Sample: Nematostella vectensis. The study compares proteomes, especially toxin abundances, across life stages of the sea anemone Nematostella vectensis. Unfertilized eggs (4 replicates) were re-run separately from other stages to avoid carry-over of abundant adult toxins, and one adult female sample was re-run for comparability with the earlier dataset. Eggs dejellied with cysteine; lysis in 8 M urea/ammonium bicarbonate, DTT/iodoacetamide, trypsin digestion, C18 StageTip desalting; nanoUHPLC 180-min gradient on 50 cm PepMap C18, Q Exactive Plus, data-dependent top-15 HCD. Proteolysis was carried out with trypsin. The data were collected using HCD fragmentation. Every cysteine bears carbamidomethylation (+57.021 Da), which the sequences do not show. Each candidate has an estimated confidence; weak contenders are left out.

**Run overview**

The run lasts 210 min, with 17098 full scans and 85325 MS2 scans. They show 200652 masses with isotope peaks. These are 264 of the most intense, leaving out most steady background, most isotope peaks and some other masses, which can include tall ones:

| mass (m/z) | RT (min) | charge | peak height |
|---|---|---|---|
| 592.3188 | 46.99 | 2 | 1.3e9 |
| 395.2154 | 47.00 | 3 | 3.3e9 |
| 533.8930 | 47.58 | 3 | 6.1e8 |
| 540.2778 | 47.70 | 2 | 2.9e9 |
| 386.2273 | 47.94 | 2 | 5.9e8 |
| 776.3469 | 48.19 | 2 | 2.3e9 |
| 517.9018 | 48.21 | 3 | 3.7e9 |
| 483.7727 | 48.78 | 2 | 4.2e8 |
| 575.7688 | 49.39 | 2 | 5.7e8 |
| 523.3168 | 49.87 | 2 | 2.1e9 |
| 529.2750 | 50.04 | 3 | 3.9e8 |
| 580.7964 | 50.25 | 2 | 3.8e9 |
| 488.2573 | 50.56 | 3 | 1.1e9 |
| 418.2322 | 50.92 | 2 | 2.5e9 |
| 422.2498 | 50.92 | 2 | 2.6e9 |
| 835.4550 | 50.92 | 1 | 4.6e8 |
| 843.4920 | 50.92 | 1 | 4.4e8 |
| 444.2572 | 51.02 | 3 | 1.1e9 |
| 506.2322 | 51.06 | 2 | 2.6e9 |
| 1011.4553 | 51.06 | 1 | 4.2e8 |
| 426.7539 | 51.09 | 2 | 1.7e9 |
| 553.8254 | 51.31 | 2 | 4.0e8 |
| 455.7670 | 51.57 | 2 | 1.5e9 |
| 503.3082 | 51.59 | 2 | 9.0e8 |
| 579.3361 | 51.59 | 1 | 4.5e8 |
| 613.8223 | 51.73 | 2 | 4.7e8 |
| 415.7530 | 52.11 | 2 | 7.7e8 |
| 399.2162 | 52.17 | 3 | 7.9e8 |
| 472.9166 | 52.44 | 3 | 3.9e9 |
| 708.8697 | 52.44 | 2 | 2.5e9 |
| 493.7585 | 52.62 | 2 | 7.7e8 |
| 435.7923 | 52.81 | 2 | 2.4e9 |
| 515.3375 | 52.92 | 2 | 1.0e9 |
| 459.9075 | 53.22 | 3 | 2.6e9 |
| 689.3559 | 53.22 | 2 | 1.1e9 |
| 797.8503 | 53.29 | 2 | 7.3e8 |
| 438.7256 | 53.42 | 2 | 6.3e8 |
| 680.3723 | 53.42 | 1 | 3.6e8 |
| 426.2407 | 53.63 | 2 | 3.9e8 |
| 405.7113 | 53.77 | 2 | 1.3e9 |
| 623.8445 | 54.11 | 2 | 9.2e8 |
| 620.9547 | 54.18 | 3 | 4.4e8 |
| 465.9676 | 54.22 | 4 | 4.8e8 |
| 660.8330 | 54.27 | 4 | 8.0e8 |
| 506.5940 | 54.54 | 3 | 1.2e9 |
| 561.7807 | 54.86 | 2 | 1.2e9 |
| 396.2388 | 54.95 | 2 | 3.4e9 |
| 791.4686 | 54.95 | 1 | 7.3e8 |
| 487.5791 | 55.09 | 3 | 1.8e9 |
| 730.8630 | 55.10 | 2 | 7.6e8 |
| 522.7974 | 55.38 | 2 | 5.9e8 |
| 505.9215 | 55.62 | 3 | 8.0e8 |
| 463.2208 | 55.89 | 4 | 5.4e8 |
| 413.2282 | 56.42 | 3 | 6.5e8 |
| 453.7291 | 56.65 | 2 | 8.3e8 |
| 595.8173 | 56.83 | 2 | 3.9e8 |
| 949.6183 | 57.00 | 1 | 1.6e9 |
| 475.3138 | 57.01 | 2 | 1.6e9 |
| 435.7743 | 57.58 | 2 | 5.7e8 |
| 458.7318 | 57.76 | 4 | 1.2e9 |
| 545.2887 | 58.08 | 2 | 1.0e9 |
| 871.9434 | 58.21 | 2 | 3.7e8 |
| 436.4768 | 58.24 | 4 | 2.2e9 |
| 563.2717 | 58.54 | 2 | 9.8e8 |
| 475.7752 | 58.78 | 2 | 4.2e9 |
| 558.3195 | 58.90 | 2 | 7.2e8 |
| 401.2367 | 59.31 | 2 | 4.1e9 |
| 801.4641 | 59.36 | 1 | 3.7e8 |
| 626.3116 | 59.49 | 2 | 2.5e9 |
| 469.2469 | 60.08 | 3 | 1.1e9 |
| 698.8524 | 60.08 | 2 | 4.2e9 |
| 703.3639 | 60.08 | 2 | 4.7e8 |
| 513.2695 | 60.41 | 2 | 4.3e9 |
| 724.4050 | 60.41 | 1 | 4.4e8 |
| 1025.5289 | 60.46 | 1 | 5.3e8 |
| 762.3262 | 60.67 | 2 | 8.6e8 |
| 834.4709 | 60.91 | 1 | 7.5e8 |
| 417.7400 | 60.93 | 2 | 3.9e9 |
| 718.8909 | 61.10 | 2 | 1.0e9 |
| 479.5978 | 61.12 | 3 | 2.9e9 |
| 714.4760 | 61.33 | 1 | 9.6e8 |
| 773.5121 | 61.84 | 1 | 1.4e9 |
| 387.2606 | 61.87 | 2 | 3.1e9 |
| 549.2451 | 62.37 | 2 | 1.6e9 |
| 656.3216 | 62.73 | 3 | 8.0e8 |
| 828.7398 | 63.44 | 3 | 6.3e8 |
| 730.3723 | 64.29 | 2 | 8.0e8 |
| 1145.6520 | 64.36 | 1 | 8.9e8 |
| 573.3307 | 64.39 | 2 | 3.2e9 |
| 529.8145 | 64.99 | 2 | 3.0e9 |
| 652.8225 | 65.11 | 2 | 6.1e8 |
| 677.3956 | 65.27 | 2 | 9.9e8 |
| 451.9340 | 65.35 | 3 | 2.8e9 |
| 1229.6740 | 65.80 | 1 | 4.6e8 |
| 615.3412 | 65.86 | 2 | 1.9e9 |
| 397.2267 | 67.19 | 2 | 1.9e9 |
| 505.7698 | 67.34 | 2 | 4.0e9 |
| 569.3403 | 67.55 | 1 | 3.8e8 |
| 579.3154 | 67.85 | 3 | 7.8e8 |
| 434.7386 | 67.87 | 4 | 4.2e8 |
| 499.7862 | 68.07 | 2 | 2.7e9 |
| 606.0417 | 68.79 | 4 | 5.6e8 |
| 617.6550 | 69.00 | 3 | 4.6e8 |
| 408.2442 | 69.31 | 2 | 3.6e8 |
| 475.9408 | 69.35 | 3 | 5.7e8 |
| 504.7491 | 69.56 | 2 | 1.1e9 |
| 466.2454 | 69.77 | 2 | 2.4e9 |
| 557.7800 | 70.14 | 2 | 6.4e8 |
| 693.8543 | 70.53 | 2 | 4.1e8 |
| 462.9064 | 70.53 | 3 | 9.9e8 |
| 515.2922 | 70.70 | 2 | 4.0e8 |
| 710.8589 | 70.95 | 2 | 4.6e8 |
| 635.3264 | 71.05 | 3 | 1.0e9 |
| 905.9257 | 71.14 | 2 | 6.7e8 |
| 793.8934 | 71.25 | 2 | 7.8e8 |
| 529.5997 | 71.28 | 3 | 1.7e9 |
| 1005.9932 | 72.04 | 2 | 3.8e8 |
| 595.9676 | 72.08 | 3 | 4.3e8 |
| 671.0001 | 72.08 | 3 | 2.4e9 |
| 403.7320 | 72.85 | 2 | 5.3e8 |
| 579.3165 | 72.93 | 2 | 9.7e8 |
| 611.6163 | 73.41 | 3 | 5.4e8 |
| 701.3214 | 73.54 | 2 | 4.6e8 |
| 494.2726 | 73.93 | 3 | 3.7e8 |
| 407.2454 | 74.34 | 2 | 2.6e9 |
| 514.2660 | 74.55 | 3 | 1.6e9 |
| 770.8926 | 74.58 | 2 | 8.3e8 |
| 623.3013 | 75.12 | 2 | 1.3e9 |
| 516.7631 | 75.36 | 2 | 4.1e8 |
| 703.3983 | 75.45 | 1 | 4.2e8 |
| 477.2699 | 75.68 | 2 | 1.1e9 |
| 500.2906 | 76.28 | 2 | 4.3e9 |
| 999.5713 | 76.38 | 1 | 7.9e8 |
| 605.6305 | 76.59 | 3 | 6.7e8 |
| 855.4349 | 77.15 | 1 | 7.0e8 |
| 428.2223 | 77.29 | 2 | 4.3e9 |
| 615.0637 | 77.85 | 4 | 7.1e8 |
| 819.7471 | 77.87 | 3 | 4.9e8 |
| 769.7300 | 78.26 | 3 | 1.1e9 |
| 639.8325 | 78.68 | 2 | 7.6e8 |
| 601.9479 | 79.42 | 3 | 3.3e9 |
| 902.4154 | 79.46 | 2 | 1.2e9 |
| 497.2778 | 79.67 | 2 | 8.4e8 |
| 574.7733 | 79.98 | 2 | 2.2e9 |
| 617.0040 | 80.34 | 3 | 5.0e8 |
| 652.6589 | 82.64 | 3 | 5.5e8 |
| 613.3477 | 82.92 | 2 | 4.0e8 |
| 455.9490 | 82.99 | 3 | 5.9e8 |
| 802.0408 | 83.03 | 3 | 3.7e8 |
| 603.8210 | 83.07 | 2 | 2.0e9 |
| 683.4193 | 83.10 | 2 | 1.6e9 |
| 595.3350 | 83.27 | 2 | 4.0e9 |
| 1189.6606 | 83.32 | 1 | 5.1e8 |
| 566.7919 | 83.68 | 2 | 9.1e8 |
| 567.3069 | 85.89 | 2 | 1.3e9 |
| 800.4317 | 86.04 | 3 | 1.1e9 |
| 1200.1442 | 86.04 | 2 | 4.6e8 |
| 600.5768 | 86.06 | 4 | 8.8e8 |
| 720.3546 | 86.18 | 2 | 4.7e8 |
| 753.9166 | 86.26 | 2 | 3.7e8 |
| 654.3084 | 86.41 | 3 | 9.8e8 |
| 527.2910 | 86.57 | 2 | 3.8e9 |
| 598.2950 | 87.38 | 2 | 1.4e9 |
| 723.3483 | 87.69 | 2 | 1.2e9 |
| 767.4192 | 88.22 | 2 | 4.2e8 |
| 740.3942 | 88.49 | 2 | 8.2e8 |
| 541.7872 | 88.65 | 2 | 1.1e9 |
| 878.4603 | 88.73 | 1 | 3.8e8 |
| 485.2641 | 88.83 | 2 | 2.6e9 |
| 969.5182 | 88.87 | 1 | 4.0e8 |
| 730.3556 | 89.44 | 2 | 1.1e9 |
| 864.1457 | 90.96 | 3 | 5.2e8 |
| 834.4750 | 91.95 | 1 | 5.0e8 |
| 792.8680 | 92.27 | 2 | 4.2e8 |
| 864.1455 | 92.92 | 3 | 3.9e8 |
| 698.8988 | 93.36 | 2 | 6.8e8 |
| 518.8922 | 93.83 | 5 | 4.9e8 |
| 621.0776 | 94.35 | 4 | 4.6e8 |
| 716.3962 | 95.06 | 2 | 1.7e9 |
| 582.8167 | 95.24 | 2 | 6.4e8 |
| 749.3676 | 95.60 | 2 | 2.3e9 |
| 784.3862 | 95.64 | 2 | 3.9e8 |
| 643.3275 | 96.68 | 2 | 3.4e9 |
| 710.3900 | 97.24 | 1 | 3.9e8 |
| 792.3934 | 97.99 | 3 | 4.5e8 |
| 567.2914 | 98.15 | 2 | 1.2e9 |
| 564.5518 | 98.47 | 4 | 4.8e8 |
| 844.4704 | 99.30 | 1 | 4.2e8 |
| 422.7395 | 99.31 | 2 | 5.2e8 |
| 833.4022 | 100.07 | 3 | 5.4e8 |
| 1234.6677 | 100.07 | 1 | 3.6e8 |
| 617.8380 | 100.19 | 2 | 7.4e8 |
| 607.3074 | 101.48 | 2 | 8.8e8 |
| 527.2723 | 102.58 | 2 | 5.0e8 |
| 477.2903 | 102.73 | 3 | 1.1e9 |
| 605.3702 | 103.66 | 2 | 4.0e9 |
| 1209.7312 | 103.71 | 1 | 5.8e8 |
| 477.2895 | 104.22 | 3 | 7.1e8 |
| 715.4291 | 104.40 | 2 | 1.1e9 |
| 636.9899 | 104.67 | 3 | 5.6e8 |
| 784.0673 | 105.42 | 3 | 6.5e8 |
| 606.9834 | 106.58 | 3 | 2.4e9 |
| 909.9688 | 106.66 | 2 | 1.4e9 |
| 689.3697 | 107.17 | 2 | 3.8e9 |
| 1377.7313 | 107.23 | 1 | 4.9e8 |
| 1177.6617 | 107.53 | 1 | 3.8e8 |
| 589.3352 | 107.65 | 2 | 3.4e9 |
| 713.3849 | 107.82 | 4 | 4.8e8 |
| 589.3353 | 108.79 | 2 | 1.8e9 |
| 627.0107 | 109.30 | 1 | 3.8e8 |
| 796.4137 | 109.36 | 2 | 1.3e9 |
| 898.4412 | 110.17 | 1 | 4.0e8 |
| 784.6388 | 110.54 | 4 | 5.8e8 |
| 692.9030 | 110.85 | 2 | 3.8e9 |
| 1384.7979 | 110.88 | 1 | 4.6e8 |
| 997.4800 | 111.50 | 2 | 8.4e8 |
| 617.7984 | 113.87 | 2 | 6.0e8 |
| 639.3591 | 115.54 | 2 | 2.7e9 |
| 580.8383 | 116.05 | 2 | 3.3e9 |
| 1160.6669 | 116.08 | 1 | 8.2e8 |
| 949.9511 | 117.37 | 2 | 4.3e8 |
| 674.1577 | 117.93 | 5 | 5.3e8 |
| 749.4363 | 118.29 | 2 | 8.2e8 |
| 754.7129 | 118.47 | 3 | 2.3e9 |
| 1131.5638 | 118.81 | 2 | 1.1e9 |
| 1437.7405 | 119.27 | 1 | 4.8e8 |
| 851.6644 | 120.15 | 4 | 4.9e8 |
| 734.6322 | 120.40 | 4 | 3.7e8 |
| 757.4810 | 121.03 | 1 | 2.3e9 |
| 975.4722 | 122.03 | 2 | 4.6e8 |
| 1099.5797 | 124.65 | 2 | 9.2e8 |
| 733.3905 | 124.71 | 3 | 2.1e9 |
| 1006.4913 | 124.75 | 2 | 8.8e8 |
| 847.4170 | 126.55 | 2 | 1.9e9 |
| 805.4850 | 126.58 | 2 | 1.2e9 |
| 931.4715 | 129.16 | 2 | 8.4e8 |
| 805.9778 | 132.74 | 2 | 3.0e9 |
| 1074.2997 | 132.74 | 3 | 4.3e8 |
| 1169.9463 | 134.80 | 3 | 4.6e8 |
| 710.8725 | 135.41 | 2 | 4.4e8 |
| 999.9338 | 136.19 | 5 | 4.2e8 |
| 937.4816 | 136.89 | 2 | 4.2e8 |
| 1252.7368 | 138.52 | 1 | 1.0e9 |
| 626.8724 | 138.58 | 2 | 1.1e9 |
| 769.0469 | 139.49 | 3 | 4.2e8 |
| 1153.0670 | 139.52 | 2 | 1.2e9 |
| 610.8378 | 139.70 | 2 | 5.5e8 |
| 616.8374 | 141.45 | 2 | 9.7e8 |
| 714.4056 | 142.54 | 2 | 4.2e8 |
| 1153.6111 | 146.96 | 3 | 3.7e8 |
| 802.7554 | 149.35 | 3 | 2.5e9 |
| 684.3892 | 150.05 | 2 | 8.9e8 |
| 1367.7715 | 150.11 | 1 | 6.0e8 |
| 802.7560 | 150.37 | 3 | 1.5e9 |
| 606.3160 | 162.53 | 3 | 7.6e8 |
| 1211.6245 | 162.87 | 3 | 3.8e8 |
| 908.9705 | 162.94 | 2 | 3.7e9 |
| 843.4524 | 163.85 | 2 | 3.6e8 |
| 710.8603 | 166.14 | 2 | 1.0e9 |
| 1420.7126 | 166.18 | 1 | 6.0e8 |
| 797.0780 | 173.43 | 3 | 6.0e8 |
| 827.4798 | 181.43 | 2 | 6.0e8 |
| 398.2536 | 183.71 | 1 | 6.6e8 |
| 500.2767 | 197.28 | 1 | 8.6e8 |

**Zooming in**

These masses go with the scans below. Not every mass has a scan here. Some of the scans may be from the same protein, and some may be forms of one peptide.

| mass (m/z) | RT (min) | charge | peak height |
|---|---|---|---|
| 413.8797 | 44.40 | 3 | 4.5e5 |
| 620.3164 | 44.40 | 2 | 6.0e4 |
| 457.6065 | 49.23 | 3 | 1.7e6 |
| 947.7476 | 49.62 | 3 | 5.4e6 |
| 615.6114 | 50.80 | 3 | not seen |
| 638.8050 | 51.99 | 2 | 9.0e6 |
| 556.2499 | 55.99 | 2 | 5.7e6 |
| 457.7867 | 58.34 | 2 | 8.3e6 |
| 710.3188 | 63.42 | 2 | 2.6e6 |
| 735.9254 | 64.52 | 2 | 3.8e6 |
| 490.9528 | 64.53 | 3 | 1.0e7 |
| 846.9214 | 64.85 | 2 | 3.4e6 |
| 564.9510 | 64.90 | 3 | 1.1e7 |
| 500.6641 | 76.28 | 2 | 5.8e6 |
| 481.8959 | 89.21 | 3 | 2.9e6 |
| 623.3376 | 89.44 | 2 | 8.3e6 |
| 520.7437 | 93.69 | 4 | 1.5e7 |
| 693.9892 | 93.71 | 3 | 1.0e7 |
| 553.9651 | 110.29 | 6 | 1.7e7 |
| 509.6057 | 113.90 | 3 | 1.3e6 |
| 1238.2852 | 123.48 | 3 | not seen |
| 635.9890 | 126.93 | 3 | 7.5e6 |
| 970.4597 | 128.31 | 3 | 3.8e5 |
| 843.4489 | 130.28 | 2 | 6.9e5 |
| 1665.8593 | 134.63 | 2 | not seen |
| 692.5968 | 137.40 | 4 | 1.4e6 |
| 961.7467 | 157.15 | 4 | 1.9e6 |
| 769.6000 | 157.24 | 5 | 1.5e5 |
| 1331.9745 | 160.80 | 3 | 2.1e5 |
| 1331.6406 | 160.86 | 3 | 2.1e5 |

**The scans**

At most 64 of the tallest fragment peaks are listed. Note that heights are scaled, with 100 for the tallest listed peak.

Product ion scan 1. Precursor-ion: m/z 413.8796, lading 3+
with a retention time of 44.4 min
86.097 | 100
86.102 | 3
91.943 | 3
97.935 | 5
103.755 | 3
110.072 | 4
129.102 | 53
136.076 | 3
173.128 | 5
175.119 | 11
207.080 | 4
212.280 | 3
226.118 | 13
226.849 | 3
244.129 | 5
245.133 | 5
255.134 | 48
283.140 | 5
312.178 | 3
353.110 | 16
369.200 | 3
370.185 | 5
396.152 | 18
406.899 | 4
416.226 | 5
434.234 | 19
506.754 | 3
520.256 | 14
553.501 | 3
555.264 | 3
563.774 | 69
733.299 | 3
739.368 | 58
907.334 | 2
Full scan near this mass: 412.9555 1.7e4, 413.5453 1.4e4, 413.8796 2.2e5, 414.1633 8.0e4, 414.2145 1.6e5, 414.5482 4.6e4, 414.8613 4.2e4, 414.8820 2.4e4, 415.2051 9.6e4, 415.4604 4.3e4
Candidate peptides:
1. ISGDKPCLGHR (confident)
Assigned peaks:
86.097,Imm-L/I
110.072,Imm-H
173.128,a2
175.119,y1
244.129,internal DK
312.178,y2
369.200,y3
370.185,y6++
434.234,y7++
520.256,y9++
555.264,y10-NH3++
563.774,y10++
739.368,y6

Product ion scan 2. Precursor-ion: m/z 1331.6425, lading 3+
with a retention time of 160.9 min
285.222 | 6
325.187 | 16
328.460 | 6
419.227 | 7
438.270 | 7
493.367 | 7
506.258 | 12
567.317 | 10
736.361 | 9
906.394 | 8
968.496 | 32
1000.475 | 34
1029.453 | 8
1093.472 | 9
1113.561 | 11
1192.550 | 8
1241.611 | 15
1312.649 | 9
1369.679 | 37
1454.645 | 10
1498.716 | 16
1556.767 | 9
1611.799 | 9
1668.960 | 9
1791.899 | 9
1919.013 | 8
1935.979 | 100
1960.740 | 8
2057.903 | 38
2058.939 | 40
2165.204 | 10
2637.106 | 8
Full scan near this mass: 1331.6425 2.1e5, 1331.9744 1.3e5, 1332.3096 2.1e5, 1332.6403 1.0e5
Candidate peptides:
1. MHTPNAFFFVDAMSSFGAVPLNLEGAQITYMVSSANK (probable)
Assigned peaks:
325.187,internal PLN
419.227,y4
438.270,internal PLNL
506.258,y5
736.361,y7
968.496,y18++
1000.475,y9
1029.453,b19++
1093.472,b9
1113.561,y10
1192.550,b10
1241.611,y11
1312.649,y12
1369.679,y13
1498.716,y14
1611.799,y15
1935.979,y18
2057.903,b19

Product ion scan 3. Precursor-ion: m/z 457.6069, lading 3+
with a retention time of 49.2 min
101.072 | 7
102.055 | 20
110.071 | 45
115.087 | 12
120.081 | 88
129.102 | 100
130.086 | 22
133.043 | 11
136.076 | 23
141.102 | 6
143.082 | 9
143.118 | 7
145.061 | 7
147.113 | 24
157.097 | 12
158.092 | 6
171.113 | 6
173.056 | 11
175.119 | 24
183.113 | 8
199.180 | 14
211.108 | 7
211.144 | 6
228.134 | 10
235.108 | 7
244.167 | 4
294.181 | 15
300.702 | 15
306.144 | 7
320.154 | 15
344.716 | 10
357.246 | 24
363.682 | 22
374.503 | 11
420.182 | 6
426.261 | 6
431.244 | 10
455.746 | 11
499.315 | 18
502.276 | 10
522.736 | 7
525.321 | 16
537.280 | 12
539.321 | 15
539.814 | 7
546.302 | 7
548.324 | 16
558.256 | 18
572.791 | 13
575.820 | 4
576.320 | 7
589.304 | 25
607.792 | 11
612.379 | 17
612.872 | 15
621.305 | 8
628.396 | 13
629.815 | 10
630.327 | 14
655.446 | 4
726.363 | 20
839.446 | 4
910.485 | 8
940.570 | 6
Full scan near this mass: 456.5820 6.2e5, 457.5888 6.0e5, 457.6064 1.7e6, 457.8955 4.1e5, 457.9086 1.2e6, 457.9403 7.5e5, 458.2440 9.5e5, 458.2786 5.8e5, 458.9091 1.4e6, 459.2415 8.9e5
Candidate peptides:
1. FKRPVIQAHFK (confident)
Assigned peaks:
101.072,Imm-Q
110.071,Imm-H
120.081,Imm-F
129.102,y1-H2O
130.086,y1-NH3
147.113,y1
294.181,y2
426.261,b7-H2O++
431.244,y3
502.276,y4
539.321,b9++
539.814,y9-NH3++
548.324,y9++
612.379,y10++
628.396,b5
630.327,y5
940.570,b8

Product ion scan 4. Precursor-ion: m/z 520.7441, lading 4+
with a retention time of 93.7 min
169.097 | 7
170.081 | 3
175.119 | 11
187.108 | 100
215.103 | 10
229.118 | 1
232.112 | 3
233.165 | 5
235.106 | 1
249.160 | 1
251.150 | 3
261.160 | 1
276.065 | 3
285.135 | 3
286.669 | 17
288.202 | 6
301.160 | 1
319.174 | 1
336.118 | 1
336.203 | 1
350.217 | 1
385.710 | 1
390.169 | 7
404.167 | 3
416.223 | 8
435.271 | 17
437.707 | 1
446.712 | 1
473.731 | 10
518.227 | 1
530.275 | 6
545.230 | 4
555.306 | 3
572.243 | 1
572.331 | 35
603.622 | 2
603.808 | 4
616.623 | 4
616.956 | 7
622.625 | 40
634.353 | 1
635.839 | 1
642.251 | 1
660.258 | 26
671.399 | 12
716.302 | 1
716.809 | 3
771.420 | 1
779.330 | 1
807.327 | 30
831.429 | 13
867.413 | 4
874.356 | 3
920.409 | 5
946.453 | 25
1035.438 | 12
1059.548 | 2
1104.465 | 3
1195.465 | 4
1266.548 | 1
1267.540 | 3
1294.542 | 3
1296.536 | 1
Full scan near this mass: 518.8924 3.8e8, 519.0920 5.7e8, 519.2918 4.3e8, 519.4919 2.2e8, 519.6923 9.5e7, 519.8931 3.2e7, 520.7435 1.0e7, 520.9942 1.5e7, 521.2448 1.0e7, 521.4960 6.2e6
Candidate peptides:
1. DVGSRDEDFIDCVHFIR (confident)
Assigned peaks:
175.119,y1
187.108,a2
215.103,b2
229.118,internal ID
233.165,internal FI-CO
261.160,internal FI
276.065,internal DC
285.135,internal HF
286.669,y4++
288.202,y2
301.160,internal GSR
336.203,y5++
416.223,y6++
435.271,y3
473.731,y7++
530.275,y8++
555.306,y4-NH3
572.331,y4
603.622,y14+++
603.808,y9++
622.625,y15+++
671.399,y5
831.429,y6
874.356,b8
946.453,y7
1059.548,y8

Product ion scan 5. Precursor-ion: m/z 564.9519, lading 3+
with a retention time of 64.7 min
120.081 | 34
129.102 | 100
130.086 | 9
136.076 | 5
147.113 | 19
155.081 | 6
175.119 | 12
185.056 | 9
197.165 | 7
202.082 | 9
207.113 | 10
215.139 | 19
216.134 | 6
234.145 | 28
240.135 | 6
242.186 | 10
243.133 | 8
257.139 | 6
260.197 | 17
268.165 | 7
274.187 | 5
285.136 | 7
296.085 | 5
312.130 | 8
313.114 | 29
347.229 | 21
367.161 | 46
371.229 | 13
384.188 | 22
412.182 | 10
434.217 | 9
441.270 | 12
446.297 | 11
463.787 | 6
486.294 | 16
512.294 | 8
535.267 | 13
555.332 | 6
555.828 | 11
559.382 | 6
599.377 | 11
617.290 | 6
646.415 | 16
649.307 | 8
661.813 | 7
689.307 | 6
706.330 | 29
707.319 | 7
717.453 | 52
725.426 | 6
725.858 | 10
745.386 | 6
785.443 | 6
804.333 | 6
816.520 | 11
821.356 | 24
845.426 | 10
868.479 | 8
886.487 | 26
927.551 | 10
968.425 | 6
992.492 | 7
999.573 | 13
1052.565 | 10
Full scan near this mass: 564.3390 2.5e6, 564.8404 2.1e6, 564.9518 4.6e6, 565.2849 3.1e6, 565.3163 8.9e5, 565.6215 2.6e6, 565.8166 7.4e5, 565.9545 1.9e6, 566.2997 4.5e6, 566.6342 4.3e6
Candidate peptides:
1. LEKPGLSFDGNTCVR (confident)
Assigned peaks:
120.081,Imm-F
175.119,y1
215.139,a2
243.133,b2
268.165,internal PGL
274.187,y2
371.229,b3
434.217,y3
535.267,y4
617.290,internal PGLSFD
649.307,y5
661.813,y12++
689.307,y6-NH3
706.330,y6
725.426,b7
725.858,y13++
804.333,y7-NH3
821.356,y7
968.425,y8

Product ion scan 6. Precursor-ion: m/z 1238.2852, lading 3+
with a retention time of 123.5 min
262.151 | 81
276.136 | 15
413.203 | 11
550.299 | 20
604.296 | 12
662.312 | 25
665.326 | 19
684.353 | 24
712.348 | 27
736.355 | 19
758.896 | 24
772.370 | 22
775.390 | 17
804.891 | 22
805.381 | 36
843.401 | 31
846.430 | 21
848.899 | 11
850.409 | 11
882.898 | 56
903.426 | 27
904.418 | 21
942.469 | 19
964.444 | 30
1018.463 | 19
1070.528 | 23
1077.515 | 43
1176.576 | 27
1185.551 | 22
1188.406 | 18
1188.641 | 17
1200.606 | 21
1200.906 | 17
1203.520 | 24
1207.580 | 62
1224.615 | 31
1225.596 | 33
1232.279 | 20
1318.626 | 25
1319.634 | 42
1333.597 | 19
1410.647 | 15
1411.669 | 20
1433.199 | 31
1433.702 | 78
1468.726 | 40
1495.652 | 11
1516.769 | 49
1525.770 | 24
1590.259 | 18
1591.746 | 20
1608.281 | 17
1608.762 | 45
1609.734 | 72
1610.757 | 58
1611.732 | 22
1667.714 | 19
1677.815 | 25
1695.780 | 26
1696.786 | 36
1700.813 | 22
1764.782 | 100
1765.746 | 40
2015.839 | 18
Candidate peptides:
1. LAQGEYIAPEKIEAVYMQCPLVHQVFVYGDSR via the M+2 peak (probable)
Assigned peaks:
262.151,y2
413.203,y7-H2O++
604.296,y10++
662.312,b6
758.896,y13++
775.390,b7
843.401,y7
846.430,b8
942.469,y8
1070.528,y9
1200.606,b11
1207.580,y10
1433.199,y24++
1433.702,y24++ isotope
1468.726,y25++
1516.769,y13

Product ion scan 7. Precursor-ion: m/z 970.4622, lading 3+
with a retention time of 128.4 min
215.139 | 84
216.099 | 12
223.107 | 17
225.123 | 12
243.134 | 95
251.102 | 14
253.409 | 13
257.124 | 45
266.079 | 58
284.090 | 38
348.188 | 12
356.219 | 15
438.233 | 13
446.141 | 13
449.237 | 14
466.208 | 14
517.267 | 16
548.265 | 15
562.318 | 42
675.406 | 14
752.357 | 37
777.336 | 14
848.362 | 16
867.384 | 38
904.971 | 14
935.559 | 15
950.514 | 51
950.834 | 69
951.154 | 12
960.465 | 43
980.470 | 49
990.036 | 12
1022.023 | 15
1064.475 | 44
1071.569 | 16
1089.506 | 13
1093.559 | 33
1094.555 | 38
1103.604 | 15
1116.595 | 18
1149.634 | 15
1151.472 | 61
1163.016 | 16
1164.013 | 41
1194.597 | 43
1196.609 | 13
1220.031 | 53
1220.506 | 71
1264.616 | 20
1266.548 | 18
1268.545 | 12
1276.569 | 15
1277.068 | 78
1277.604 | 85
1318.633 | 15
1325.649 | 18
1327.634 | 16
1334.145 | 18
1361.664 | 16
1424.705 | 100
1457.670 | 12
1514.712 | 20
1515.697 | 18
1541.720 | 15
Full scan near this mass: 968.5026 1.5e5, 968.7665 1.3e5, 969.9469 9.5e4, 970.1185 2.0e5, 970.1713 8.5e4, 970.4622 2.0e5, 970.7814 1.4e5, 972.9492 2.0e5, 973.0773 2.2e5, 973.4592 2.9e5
Candidate peptides:
1. ELILNCCTEFIHLISSEANDVCNR via the M+2 peak (probable)
Assigned peaks:
215.139,a2
225.123,b2-H2O
243.134,b2
356.219,b3
548.265,y4
777.336,y6
848.362,y7
1151.472,y10
1163.016,y19++
1220.031,y20++
1276.569,y21++
1277.068,y21++ isotope
1514.712,y13

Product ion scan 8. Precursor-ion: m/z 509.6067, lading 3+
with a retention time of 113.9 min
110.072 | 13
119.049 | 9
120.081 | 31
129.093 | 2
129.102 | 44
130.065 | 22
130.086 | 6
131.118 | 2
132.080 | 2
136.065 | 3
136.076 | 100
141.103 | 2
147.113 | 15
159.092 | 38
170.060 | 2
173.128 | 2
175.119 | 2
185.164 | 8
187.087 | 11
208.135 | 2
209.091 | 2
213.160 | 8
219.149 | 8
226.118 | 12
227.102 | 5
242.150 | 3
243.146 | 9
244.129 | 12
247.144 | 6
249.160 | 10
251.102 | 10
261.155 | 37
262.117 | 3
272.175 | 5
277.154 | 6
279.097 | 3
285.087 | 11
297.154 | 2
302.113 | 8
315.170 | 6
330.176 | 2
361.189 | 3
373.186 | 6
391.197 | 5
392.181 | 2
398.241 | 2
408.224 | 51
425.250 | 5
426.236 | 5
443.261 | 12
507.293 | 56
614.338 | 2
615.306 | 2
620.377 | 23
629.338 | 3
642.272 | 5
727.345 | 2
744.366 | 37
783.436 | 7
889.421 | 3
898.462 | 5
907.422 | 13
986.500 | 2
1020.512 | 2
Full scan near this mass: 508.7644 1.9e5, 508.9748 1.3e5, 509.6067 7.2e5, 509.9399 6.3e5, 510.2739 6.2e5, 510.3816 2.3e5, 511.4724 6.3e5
Candidate peptides:
1. KNSIWDYLVFNK (confident)
Assigned peaks:
120.081,Imm-F
129.102,y1-H2O
130.086,y1-NH3
136.076,Imm-Y
147.113,y1
159.092,Imm-W
185.164,internal LV-CO
213.160,internal LV
219.149,internal VF-CO
226.118,b2-NH3
243.146,b2
244.129,y2-NH3
247.144,internal VF
249.160,internal YL-CO
251.102,internal DY-CO
261.155,y2
262.117,internal FN
277.154,internal YL
279.097,internal DY
302.113,internal WD
315.170,b5++
330.176,b3
361.189,internal VFN
391.197,y3-NH3
392.181,internal DYL
408.224,y3
425.250,b4-H2O
426.236,b4-NH3
443.261,b4
507.293,y4
620.377,y5
629.338,b5
727.345,b6-NH3
744.366,b6
783.436,y6
889.421,b7-H2O
898.462,y7
907.422,b7
1020.512,b8

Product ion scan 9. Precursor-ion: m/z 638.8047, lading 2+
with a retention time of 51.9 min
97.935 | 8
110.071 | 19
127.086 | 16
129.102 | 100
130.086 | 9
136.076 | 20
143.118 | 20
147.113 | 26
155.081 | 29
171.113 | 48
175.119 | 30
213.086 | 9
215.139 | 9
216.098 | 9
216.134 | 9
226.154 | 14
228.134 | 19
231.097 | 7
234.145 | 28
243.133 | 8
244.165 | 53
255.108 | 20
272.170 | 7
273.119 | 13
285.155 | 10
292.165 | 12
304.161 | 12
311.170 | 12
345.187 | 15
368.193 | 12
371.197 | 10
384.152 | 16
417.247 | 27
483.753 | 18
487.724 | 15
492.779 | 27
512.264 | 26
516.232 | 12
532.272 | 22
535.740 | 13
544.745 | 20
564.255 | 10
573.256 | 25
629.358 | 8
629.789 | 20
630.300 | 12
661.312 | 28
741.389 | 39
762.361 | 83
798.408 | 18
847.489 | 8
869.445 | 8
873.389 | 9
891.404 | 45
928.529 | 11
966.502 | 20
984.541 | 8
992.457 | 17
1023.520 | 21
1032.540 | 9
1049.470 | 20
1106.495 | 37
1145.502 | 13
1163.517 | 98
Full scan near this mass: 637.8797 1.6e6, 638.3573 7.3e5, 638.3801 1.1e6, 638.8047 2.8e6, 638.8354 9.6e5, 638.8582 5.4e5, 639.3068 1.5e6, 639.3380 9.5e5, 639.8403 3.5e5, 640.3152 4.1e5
Candidate peptides:
1. IGGGTETEDLER (confident)
Assigned peaks:
143.118,a2
171.113,b2
175.119,y1
213.086,internal TE-H2O
215.139,internal LE-CO
216.098,internal GGT
228.134,b3
231.097,internal TE
243.133,internal LE
273.119,internal GGGT
285.155,b4
304.161,y2
368.193,b5-H2O
417.247,y3
487.724,y8-H2O++
516.232,y9-H2O++
532.272,y4
544.745,y10-H2O++
573.256,y11-H2O++
661.312,y5
762.361,y6
873.389,y7-H2O
891.404,y7
992.457,y8
1049.470,y9
1106.495,y10
1145.502,y11-H2O
1163.517,y11

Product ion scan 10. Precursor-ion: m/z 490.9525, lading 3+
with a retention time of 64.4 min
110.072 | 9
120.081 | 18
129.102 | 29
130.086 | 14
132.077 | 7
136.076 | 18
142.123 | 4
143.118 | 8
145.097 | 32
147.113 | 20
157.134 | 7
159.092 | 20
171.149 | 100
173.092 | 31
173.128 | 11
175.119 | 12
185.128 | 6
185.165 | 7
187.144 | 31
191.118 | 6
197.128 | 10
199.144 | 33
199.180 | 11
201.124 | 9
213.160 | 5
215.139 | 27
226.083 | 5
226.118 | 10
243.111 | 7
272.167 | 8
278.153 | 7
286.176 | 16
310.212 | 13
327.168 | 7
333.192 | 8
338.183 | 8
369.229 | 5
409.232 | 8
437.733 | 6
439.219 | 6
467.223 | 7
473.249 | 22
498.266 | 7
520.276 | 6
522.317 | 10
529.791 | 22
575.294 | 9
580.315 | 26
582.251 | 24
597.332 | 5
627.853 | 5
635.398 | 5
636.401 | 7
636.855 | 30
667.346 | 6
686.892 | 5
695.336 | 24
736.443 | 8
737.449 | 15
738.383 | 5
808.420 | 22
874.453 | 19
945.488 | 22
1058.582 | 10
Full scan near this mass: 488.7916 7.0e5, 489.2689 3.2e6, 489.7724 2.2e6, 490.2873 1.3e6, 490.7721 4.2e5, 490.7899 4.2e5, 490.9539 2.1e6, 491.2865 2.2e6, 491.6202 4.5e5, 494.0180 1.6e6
Candidate peptides:
1. VVLTLAGNKGNAWK (confident)
Assigned peaks:
129.102,y1-H2O
130.086,y1-NH3
147.113,y1
157.134,internal LA-CO
159.092,Imm-W
171.149,a2
185.128,internal LA
185.165,internal VL-CO
187.144,internal LT-CO
197.128,internal LT-H2O
199.144,b2
213.160,internal VL
215.139,internal LT
243.111,internal AGN
286.176,internal TLA
333.192,y2
437.733,y8++
473.249,y9++
529.791,y10++
575.294,y5
580.315,y11++
627.853,y12-H2O++
636.855,y12++
874.453,y8
945.488,y9
1058.582,y10

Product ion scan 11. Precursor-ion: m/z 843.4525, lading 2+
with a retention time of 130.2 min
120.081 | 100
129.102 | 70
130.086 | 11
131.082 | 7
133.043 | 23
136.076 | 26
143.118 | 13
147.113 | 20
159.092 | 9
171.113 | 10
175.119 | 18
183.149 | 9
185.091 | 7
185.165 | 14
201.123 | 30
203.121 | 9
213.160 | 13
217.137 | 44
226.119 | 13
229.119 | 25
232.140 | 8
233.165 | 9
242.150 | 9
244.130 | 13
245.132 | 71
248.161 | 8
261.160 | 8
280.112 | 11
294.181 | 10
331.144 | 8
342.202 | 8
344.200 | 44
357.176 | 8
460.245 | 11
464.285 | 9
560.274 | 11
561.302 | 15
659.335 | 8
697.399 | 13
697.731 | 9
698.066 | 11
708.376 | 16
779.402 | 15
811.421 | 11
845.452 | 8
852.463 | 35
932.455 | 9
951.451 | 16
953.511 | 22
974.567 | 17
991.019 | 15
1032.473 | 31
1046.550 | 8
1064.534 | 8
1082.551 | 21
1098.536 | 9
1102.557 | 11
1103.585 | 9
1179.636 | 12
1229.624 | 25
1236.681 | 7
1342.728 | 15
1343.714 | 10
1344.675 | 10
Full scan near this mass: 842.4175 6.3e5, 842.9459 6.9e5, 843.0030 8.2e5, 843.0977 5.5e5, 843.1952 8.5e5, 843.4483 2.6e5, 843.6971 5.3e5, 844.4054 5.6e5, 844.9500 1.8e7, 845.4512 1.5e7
Candidate peptides:
1. MLVLFETPAGYAVFK (confident)
Assigned peaks:
120.081,Imm-F
129.102,y1-H2O
130.086,y1-NH3
136.076,Imm-Y
143.118,internal AV-CO
147.113,y1
171.113,internal AV
185.165,internal LV-CO
213.160,internal LV
217.137,a2
226.119,internal PAG
233.165,internal LF-CO
245.132,b2
261.160,internal LF
294.181,y2
344.200,b3
464.285,y4
852.463,y8
953.511,y9
1064.534,y10-H2O
1082.551,y10
1229.624,y11

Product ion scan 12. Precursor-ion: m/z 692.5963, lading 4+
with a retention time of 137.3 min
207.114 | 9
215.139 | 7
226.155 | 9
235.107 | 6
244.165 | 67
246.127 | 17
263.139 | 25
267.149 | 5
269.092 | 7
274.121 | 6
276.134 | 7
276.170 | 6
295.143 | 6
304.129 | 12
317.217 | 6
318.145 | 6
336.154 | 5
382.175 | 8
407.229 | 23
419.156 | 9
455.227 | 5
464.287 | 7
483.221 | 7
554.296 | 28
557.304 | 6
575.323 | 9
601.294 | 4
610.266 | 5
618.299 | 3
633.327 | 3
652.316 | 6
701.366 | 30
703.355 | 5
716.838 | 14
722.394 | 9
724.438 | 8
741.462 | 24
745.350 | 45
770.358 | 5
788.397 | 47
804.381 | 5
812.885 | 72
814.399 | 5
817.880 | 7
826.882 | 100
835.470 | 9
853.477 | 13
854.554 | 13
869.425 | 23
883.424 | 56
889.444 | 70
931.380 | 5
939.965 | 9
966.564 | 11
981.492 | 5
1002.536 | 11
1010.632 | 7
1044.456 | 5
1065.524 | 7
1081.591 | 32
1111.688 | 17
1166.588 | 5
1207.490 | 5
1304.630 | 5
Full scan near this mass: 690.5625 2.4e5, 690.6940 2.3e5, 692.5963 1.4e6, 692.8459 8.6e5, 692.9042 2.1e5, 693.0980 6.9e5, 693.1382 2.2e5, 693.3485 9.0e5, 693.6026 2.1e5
Candidate peptides:
1. LGFKEFLDDTHEGYIITSFFYPK (confident)
Assigned peaks:
207.114,internal SF-CO
215.139,internal IT
226.155,y2-H2O
235.107,internal SF
244.165,y2
267.149,internal FF-CO
276.170,internal FK
295.143,internal FF
318.145,internal TSF-H2O
336.154,internal TSF
382.175,internal SFF
407.229,y3
483.221,internal TSFF
554.296,y4
557.304,b5-H2O
575.323,b5
652.316,b11++
701.366,y5
716.838,b12++
745.350,b13++
788.397,y6
817.880,b14-H2O++
826.882,b14++
835.470,b7
883.424,b15++
889.444,y7
939.965,b16++
981.492,b17-H2O++
1002.536,y8
1065.524,b9

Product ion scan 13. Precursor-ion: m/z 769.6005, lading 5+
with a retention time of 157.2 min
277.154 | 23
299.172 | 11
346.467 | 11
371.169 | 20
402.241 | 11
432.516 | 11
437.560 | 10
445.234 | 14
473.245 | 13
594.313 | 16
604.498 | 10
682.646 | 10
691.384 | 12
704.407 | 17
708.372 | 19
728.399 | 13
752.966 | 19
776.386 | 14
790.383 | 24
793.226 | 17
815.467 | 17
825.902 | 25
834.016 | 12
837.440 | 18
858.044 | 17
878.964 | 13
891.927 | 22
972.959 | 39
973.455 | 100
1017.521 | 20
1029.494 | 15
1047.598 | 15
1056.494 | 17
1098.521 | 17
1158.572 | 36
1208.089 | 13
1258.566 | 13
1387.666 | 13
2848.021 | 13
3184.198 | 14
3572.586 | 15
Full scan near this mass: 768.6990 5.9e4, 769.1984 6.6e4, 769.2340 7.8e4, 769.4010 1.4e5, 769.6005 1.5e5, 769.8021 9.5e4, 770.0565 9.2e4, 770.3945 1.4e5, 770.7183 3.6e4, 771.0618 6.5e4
Candidate peptides:
1. YLSDPTVLAGLGAVAVGSLLYMATRPSESACPVNPHK via the M+2 peak (possible)
Assigned peaks:
277.154,b2
299.172,internal AGLG
691.384,y6
776.386,b7
790.383,y14++
825.902,y15++
972.959,y17++
973.455,y17++ isotope
1017.521,b10
1029.494,y18++

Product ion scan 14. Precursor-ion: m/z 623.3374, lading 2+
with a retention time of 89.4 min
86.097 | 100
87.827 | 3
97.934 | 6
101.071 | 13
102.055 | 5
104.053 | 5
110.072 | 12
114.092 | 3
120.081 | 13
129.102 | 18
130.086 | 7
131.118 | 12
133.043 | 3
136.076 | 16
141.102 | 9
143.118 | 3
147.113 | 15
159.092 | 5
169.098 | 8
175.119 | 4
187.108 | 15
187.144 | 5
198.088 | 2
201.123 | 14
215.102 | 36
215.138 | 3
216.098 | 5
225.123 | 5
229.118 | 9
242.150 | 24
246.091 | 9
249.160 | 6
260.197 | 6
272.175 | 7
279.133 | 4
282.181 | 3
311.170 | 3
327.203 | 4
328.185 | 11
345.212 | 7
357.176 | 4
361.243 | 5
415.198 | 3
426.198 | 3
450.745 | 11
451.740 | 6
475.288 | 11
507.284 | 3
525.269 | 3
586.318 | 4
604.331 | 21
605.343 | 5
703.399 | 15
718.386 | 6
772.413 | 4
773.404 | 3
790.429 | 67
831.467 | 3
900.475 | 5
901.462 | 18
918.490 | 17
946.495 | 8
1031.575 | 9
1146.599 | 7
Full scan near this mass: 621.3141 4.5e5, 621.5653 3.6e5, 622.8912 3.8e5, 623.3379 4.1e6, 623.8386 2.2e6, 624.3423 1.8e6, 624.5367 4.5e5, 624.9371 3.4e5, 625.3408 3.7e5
Candidate peptides:
1. VDLQSVENTLK (confident)
Assigned peaks:
86.097,Imm-L/I
101.071,Imm-Q
102.055,Imm-E
129.102,y1-H2O
130.086,y1-NH3
147.113,y1
187.108,a2
187.144,internal TL-CO
198.088,internal QS-H2O
201.123,internal DL-CO
215.102,b2
215.138,internal TL
216.098,internal QS
229.118,internal DL
242.150,internal LQ
260.197,y2
328.185,b3
357.176,internal DLQ
361.243,y3
450.745,y8-H2O++
475.288,y4
507.284,y9-H2O++
525.269,b5-H2O
586.318,y5-H2O
604.331,y5
703.399,y6
772.413,y7-H2O
773.404,y7-NH3
790.429,y7
900.475,y8-H2O
901.462,y8-NH3
918.490,y8
1031.575,y9
1146.599,y10

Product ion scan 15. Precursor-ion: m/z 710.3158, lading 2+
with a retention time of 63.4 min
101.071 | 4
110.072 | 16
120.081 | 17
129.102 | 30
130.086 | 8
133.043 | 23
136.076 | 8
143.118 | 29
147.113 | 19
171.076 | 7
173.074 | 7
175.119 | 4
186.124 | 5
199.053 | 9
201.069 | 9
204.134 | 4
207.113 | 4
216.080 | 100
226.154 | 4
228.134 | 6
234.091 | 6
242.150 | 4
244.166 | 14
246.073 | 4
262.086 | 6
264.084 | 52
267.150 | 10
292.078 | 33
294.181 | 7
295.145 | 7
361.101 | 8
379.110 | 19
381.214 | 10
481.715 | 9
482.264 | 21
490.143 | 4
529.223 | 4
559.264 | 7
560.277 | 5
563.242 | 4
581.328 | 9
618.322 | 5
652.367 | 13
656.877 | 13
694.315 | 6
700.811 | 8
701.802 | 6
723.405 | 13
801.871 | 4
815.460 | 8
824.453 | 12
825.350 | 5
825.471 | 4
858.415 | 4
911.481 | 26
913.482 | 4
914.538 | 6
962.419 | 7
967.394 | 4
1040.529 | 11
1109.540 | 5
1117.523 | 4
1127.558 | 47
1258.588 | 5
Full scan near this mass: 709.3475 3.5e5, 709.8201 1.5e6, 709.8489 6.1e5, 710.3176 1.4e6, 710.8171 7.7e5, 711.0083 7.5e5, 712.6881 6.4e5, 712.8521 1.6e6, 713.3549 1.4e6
Candidate peptides:
1. FFYHMNGTSMGK (probable)
Assigned peaks:
110.072,Imm-H
120.081,Imm-F
129.102,y1-H2O
130.086,y1-NH3
136.076,Imm-Y
147.113,y1
186.124,y2-H2O
204.134,y2
267.150,a2
295.145,b2
481.715,y9++
563.242,y10++
694.315,y7
701.802,parent-NH3++
825.350,y8
962.419,y9
Probable second peptide in the scan: CMSESTAAVTSFK, charge 2, m/z 709.82; its peaks: b2 292.078, y2 294.181, b3 379.110, y3 381.214, y4 482.264, y5 581.328, y6 652.367, y7 723.405, y8 824.453, y9 911.481, y10 1040.529, y11 1127.558

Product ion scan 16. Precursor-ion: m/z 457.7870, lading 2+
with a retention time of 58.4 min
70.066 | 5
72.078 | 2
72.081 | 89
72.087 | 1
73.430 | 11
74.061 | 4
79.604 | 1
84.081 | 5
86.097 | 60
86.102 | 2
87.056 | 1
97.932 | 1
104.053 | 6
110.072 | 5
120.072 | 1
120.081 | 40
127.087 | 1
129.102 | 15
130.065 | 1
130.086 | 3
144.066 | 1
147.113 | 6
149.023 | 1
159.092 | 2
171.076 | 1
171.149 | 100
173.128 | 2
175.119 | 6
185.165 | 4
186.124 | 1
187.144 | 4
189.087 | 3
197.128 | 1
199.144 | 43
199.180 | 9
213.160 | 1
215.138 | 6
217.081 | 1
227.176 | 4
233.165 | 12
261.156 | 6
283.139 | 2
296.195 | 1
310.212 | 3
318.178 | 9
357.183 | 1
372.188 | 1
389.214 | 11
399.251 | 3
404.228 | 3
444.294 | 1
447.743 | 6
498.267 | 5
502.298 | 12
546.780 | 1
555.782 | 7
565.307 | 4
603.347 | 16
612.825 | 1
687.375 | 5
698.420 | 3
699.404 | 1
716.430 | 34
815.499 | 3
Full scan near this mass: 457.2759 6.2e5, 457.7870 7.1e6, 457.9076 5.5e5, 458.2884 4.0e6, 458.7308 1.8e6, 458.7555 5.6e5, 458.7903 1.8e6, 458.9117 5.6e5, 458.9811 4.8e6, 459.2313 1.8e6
Against scan 10, the neutral mass is about 556.28 Da lighter. The peaks in common include scan 10's b2 and y1. Shifted by that mass: that scan's y8 to 318.178 (y3 here), y9 to 389.214 (y4 here), y10 to 502.298 (y5 here).
Candidate peptides:
1. VVLTLAGNK (confident)
Assigned peaks:
72.081,Imm-V
74.061,Imm-T
84.081,Imm-K-NH3
86.097,Imm-L/I
87.056,Imm-N
129.102,y1-H2O
130.086,y1-NH3
147.113,y1
171.149,a2
185.165,internal VL-CO
187.144,internal LT-CO
197.128,internal LT-H2O
199.144,b2
213.160,internal VL
215.138,internal LT
261.156,y2
318.178,y3
372.188,y4-NH3
389.214,y4
399.251,y8-H2O++
502.298,y5
603.347,y6
698.420,y7-H2O
699.404,y7-NH3
716.430,y7
815.499,y8

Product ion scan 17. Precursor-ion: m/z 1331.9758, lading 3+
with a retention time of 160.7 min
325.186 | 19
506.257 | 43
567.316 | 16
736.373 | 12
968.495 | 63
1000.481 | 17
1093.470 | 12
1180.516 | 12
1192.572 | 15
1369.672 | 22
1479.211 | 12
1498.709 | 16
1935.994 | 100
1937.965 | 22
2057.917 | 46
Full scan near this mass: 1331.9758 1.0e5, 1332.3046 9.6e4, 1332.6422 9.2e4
Candidate peptides:
1. MHTPNAFFFVDAMSSFGAVPLNLEGAQITYMVSSANK via the M+1 peak (possible)
Assigned peaks:
325.186,internal PLN
506.257,y5
567.316,internal PLNLE
736.373,y7
968.495,y18++
1000.481,y9
1192.572,b10
1369.672,y13
1498.709,y14
1935.994,y18
2057.917,b19

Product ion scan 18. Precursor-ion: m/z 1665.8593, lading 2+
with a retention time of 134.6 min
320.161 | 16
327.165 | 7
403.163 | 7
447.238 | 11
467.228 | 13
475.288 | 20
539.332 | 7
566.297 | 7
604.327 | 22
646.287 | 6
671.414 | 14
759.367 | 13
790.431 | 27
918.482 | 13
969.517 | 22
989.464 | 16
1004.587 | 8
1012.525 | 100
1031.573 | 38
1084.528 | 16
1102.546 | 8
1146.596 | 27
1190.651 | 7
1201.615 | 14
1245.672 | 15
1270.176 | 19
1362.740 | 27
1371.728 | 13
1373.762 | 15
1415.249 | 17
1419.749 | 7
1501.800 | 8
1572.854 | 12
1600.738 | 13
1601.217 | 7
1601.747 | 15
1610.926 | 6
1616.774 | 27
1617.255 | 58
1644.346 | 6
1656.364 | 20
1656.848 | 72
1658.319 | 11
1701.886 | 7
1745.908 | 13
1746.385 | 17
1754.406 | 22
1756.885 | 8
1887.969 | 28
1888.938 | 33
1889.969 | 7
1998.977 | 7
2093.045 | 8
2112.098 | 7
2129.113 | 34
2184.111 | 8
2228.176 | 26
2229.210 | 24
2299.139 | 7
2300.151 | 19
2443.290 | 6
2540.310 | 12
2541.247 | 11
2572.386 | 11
Candidate peptides:
1. ICEVSGIETIVLQGEEAQKVDLQSVENTLK via the M+1 peak (confident)
Assigned peaks:
403.163,b3
475.288,y4
604.327,y5
646.287,b6
759.367,b7
790.431,y7
918.482,y8
989.464,b9
1031.573,y9
1084.528,b10-H2O
1102.546,b10
1146.596,y10
1201.615,b11
1245.672,y11
1362.740,y25-NH3++
1373.762,y12
1501.800,y13
1572.854,y14
1656.364,parent-H2O++
1656.848,parent-NH3++
1701.886,y15
1887.969,y17
1998.977,y18-NH3
2112.098,y19-NH3
2129.113,y19
2184.111,b20
2228.176,y20
2299.139,b21
2300.151,b21 isotope
2540.310,b23

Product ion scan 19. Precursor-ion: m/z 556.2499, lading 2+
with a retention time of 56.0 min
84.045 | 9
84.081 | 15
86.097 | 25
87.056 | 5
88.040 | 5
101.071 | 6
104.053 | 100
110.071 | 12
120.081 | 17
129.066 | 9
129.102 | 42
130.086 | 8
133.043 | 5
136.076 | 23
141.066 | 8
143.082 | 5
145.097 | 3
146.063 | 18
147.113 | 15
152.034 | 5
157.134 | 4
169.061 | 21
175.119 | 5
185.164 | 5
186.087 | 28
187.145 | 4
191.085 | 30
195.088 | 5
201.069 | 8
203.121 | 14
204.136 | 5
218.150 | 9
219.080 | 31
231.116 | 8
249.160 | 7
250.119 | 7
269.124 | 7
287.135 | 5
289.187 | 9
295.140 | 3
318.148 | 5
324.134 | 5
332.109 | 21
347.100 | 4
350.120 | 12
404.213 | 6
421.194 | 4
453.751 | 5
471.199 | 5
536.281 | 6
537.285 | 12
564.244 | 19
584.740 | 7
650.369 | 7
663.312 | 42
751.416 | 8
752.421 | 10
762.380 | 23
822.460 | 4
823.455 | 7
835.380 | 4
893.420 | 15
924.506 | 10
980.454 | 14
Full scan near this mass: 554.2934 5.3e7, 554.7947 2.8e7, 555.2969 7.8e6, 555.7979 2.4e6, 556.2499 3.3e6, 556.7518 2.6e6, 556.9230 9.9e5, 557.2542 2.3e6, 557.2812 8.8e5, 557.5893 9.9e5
Candidate peptides:
1. MSMVVCDAAK (confident)
Assigned peaks:
84.081,Imm-K-NH3
88.040,Imm-D
104.053,Imm-M
129.102,y1-H2O
130.086,y1-NH3
133.043,Imm-C(cam)
143.082,internal AA
147.113,y1
191.085,a2
201.069,b2-H2O
203.121,internal MV-CO
218.150,y2
219.080,b2
231.116,internal MV
289.187,y3
318.148,internal SMV
332.109,b3-H2O
347.100,internal CDA
350.120,b3
404.213,y4
564.244,y5
663.312,y6
762.380,y7
893.420,y8
980.454,y9

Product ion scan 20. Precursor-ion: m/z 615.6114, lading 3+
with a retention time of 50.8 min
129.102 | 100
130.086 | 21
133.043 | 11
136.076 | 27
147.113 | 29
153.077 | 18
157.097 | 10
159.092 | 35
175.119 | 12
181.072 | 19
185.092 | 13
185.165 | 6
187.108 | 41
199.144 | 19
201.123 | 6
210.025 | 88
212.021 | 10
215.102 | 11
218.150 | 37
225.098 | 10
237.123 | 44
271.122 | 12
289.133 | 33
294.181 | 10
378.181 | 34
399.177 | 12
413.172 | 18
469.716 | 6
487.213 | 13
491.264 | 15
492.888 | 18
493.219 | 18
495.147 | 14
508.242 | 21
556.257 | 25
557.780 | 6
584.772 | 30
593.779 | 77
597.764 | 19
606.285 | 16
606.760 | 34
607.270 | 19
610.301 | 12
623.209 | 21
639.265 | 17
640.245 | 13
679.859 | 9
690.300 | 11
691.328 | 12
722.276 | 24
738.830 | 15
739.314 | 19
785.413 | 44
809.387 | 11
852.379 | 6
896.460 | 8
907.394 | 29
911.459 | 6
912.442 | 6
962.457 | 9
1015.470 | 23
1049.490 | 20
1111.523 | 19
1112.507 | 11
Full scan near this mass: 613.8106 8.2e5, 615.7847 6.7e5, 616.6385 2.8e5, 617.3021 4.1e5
Candidate peptides:
1. SNHYHWLSETGQEEK (likely)
Assigned peaks:
129.102,y1-H2O
130.086,y1-NH3
136.076,Imm-Y
147.113,y1
159.092,Imm-W
413.172,b6++
469.716,b7++
639.265,b5
691.328,y6
907.394,y8

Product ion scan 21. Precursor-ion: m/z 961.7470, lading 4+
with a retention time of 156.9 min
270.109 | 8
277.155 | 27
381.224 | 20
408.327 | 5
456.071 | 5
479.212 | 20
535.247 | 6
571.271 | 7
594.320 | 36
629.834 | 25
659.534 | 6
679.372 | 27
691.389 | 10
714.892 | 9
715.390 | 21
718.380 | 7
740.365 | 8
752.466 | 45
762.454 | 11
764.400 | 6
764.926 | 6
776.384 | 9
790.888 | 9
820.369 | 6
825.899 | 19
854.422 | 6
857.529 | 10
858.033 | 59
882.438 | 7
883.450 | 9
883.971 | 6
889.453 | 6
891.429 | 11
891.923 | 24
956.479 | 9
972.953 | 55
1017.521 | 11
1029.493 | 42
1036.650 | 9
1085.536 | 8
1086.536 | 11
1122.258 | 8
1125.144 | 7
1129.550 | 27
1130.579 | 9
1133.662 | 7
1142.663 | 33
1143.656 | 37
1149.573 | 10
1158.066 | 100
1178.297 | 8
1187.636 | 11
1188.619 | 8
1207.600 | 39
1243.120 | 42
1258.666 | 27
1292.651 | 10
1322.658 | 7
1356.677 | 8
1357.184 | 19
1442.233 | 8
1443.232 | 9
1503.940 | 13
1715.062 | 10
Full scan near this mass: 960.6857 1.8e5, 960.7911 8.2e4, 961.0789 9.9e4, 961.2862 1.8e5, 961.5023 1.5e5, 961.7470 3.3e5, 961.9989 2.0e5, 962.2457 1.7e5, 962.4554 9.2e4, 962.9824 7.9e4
Candidate peptides:
1. YLSDPTVLAGLGAVAVGSLLYMATRPSESACPVNPHK via the M+2 peak (confident)
Assigned peaks:
277.155,b2
381.224,y3
479.212,b4
691.389,y6
776.384,b7
825.899,y15++
889.453,b8
891.429,y16++
891.923,y16++ isotope
972.953,y17++
1017.521,b10
1029.493,y18++
1129.550,y20++
1158.066,y21++
1187.636,b12
1207.600,y22++
1243.120,y23++
1258.666,b13
1292.651,y24++
1356.677,y26++
1357.184,y26++ isotope

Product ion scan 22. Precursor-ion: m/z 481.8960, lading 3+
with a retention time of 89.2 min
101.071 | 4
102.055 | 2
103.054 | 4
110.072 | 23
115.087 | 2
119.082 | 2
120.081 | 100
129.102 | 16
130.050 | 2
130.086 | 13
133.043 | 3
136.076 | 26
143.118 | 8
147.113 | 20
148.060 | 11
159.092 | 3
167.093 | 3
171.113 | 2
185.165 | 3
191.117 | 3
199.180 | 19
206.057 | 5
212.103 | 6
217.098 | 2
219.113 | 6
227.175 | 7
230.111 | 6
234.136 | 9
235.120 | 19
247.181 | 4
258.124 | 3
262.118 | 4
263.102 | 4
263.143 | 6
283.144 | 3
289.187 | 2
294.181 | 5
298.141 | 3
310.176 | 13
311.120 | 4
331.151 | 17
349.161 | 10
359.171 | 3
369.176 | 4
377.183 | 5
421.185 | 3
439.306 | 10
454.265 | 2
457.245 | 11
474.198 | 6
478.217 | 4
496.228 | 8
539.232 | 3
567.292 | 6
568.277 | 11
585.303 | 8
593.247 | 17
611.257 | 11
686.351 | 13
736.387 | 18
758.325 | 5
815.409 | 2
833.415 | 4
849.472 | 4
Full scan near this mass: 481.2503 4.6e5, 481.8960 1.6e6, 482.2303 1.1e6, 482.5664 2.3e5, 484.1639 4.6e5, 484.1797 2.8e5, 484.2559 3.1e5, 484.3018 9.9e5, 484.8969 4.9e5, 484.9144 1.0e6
Candidate peptides:
1. HPNFDFTQFYK (confident)
Assigned peaks:
101.071,Imm-Q
110.072,Imm-H
120.081,Imm-F
129.102,y1-H2O
130.086,y1-NH3
136.076,Imm-Y
147.113,y1
212.103,internal PN
230.111,internal TQ
235.120,b2
262.118,internal NF
263.102,internal FD
310.176,y2
331.151,b3-H2O
349.161,b3
359.171,internal PNF
377.183,internal FTQ
421.185,b7-H2O++
457.245,y3
474.198,internal PNFD
478.217,b4-H2O
496.228,b4
567.292,y4-H2O
568.277,y4-NH3
585.303,y4
593.247,b5-H2O
611.257,b5
686.351,y5
758.325,b6
815.409,y6-H2O
833.415,y6

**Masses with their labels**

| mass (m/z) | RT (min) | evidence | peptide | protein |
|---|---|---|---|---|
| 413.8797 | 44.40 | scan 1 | ISGDKPCLGHR | Long-chain-fatty-acid--CoA ligase (A7RQC0) |
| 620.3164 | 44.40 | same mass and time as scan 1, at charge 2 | ISGDKPCLGHR | Long-chain-fatty-acid--CoA ligase (A7RQC0) |
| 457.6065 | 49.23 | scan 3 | FKRPVIQAHFK | Long-chain-fatty-acid--CoA ligase (A7RQC0) |
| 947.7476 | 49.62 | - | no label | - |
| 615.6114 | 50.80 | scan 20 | SNHYHWLSETGQEEK (uncertain) | Intraflagellar transport protein 172 homolog (A7SES7), if the peptide is right |
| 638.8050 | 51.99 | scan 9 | IGGGTETEDLER | Glutaredoxin-2, mitochondrial (A7SJ69) |
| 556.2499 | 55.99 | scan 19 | MSMVVCDAAK | Long-chain-fatty-acid--CoA ligase (A7RQC0) |
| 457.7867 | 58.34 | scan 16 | VVLTLAGNK | MAM domain-containing protein (A7S5N4) |
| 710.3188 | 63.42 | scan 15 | FFYHMNGTSMGK | MAM domain-containing protein (A7S5N4) |
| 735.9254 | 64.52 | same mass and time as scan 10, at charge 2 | VVLTLAGNKGNAWK | MAM domain-containing protein (A7S5N4) |
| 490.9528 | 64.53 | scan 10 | VVLTLAGNKGNAWK | MAM domain-containing protein (A7S5N4) |
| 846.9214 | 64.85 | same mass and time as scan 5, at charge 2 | LEKPGLSFDGNTCVR | MAM domain-containing protein (A7S5N4) |
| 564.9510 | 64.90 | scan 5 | LEKPGLSFDGNTCVR | MAM domain-containing protein (A7S5N4) |
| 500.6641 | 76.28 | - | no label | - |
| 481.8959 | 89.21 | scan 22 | HPNFDFTQFYK | Alanine--glyoxylate aminotransferase (A7SHM7) |
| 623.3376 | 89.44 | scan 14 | VDLQSVENTLK | Alanine--glyoxylate aminotransferase (A7SHM7) |
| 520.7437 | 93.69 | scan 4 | DVGSRDEDFIDCVHFIR | Alanine--glyoxylate aminotransferase (A7SHM7) |
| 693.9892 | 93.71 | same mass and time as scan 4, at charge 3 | DVGSRDEDFIDCVHFIR | Alanine--glyoxylate aminotransferase (A7SHM7) |
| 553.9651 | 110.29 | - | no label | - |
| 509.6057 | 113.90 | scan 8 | KNSIWDYLVFNK | Long-chain-fatty-acid--CoA ligase (A7RQC0) |
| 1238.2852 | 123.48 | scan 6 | LAQGEYIAPEKIEAVYMQCPLVHQVFVYGDSR via the M+2 peak | Long-chain-fatty-acid--CoA ligase (A7RQC0) |
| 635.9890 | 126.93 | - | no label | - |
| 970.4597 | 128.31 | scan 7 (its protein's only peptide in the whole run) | ELILNCCTEFIHLISSEANDVCNR via the M+2 peak | Protein Dr1 (A7RXF9) (rests on one peptide) |
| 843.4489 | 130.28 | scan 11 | MLVLFETPAGYAVFK | Nucleolar protein 58 (A7RI45) |
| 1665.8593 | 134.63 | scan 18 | ICEVSGIETIVLQGEEAQKVDLQSVENTLK via the M+1 peak | Alanine--glyoxylate aminotransferase (A7SHM7) |
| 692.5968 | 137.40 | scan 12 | LGFKEFLDDTHEGYIITSFFYPK | Alanine--glyoxylate aminotransferase (A7SHM7) |
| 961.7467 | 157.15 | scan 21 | YLSDPTVLAGLGAVAVGSLLYMATRPSESACPVNPHK via the M+2 peak | Long-chain-fatty-acid--CoA ligase (A7RQC0) |
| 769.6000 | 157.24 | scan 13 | YLSDPTVLAGLGAVAVGSLLYMATRPSESACPVNPHK via the M+2 peak (uncertain) | Long-chain-fatty-acid--CoA ligase (A7RQC0), if the peptide is right |
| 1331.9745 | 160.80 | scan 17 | MHTPNAFFFVDAMSSFGAVPLNLEGAQITYMVSSANK via the M+1 peak (uncertain) | Alanine--glyoxylate aminotransferase (A7SHM7), if the peptide is right |
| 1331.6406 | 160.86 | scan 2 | MHTPNAFFFVDAMSSFGAVPLNLEGAQITYMVSSANK | Alanine--glyoxylate aminotransferase (A7SHM7) |

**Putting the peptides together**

- Scans 1, 3, 6, 8, 19 and 21: 6 peptides of Long-chain-fatty-acid--CoA ligase (NEMVEDRAFT_v1g239941, A7RQC0). These scans cover residues 12-48, 89-99, 184-193, 397-408, 519-550 and 633-643 of its 655 residues. Scan 13 may belong here too.
- Scans 2, 4, 12, 14, 18 and 22: 6 peptides of Alanine--glyoxylate aminotransferase (NEMVEDRAFT_v1g170730, A7SHM7). These scans cover residues 73-89, 146-175, 207-243 and 334-367 of its 423 residues. Scan 17 may belong here too.
- Scans 5, 10, 15 and 16: 4 peptides of MAM domain-containing protein (NEMVEDRAFT_v1g207188, A7S5N4). These scans cover residues 150-176 and 185-198 of its 245 residues.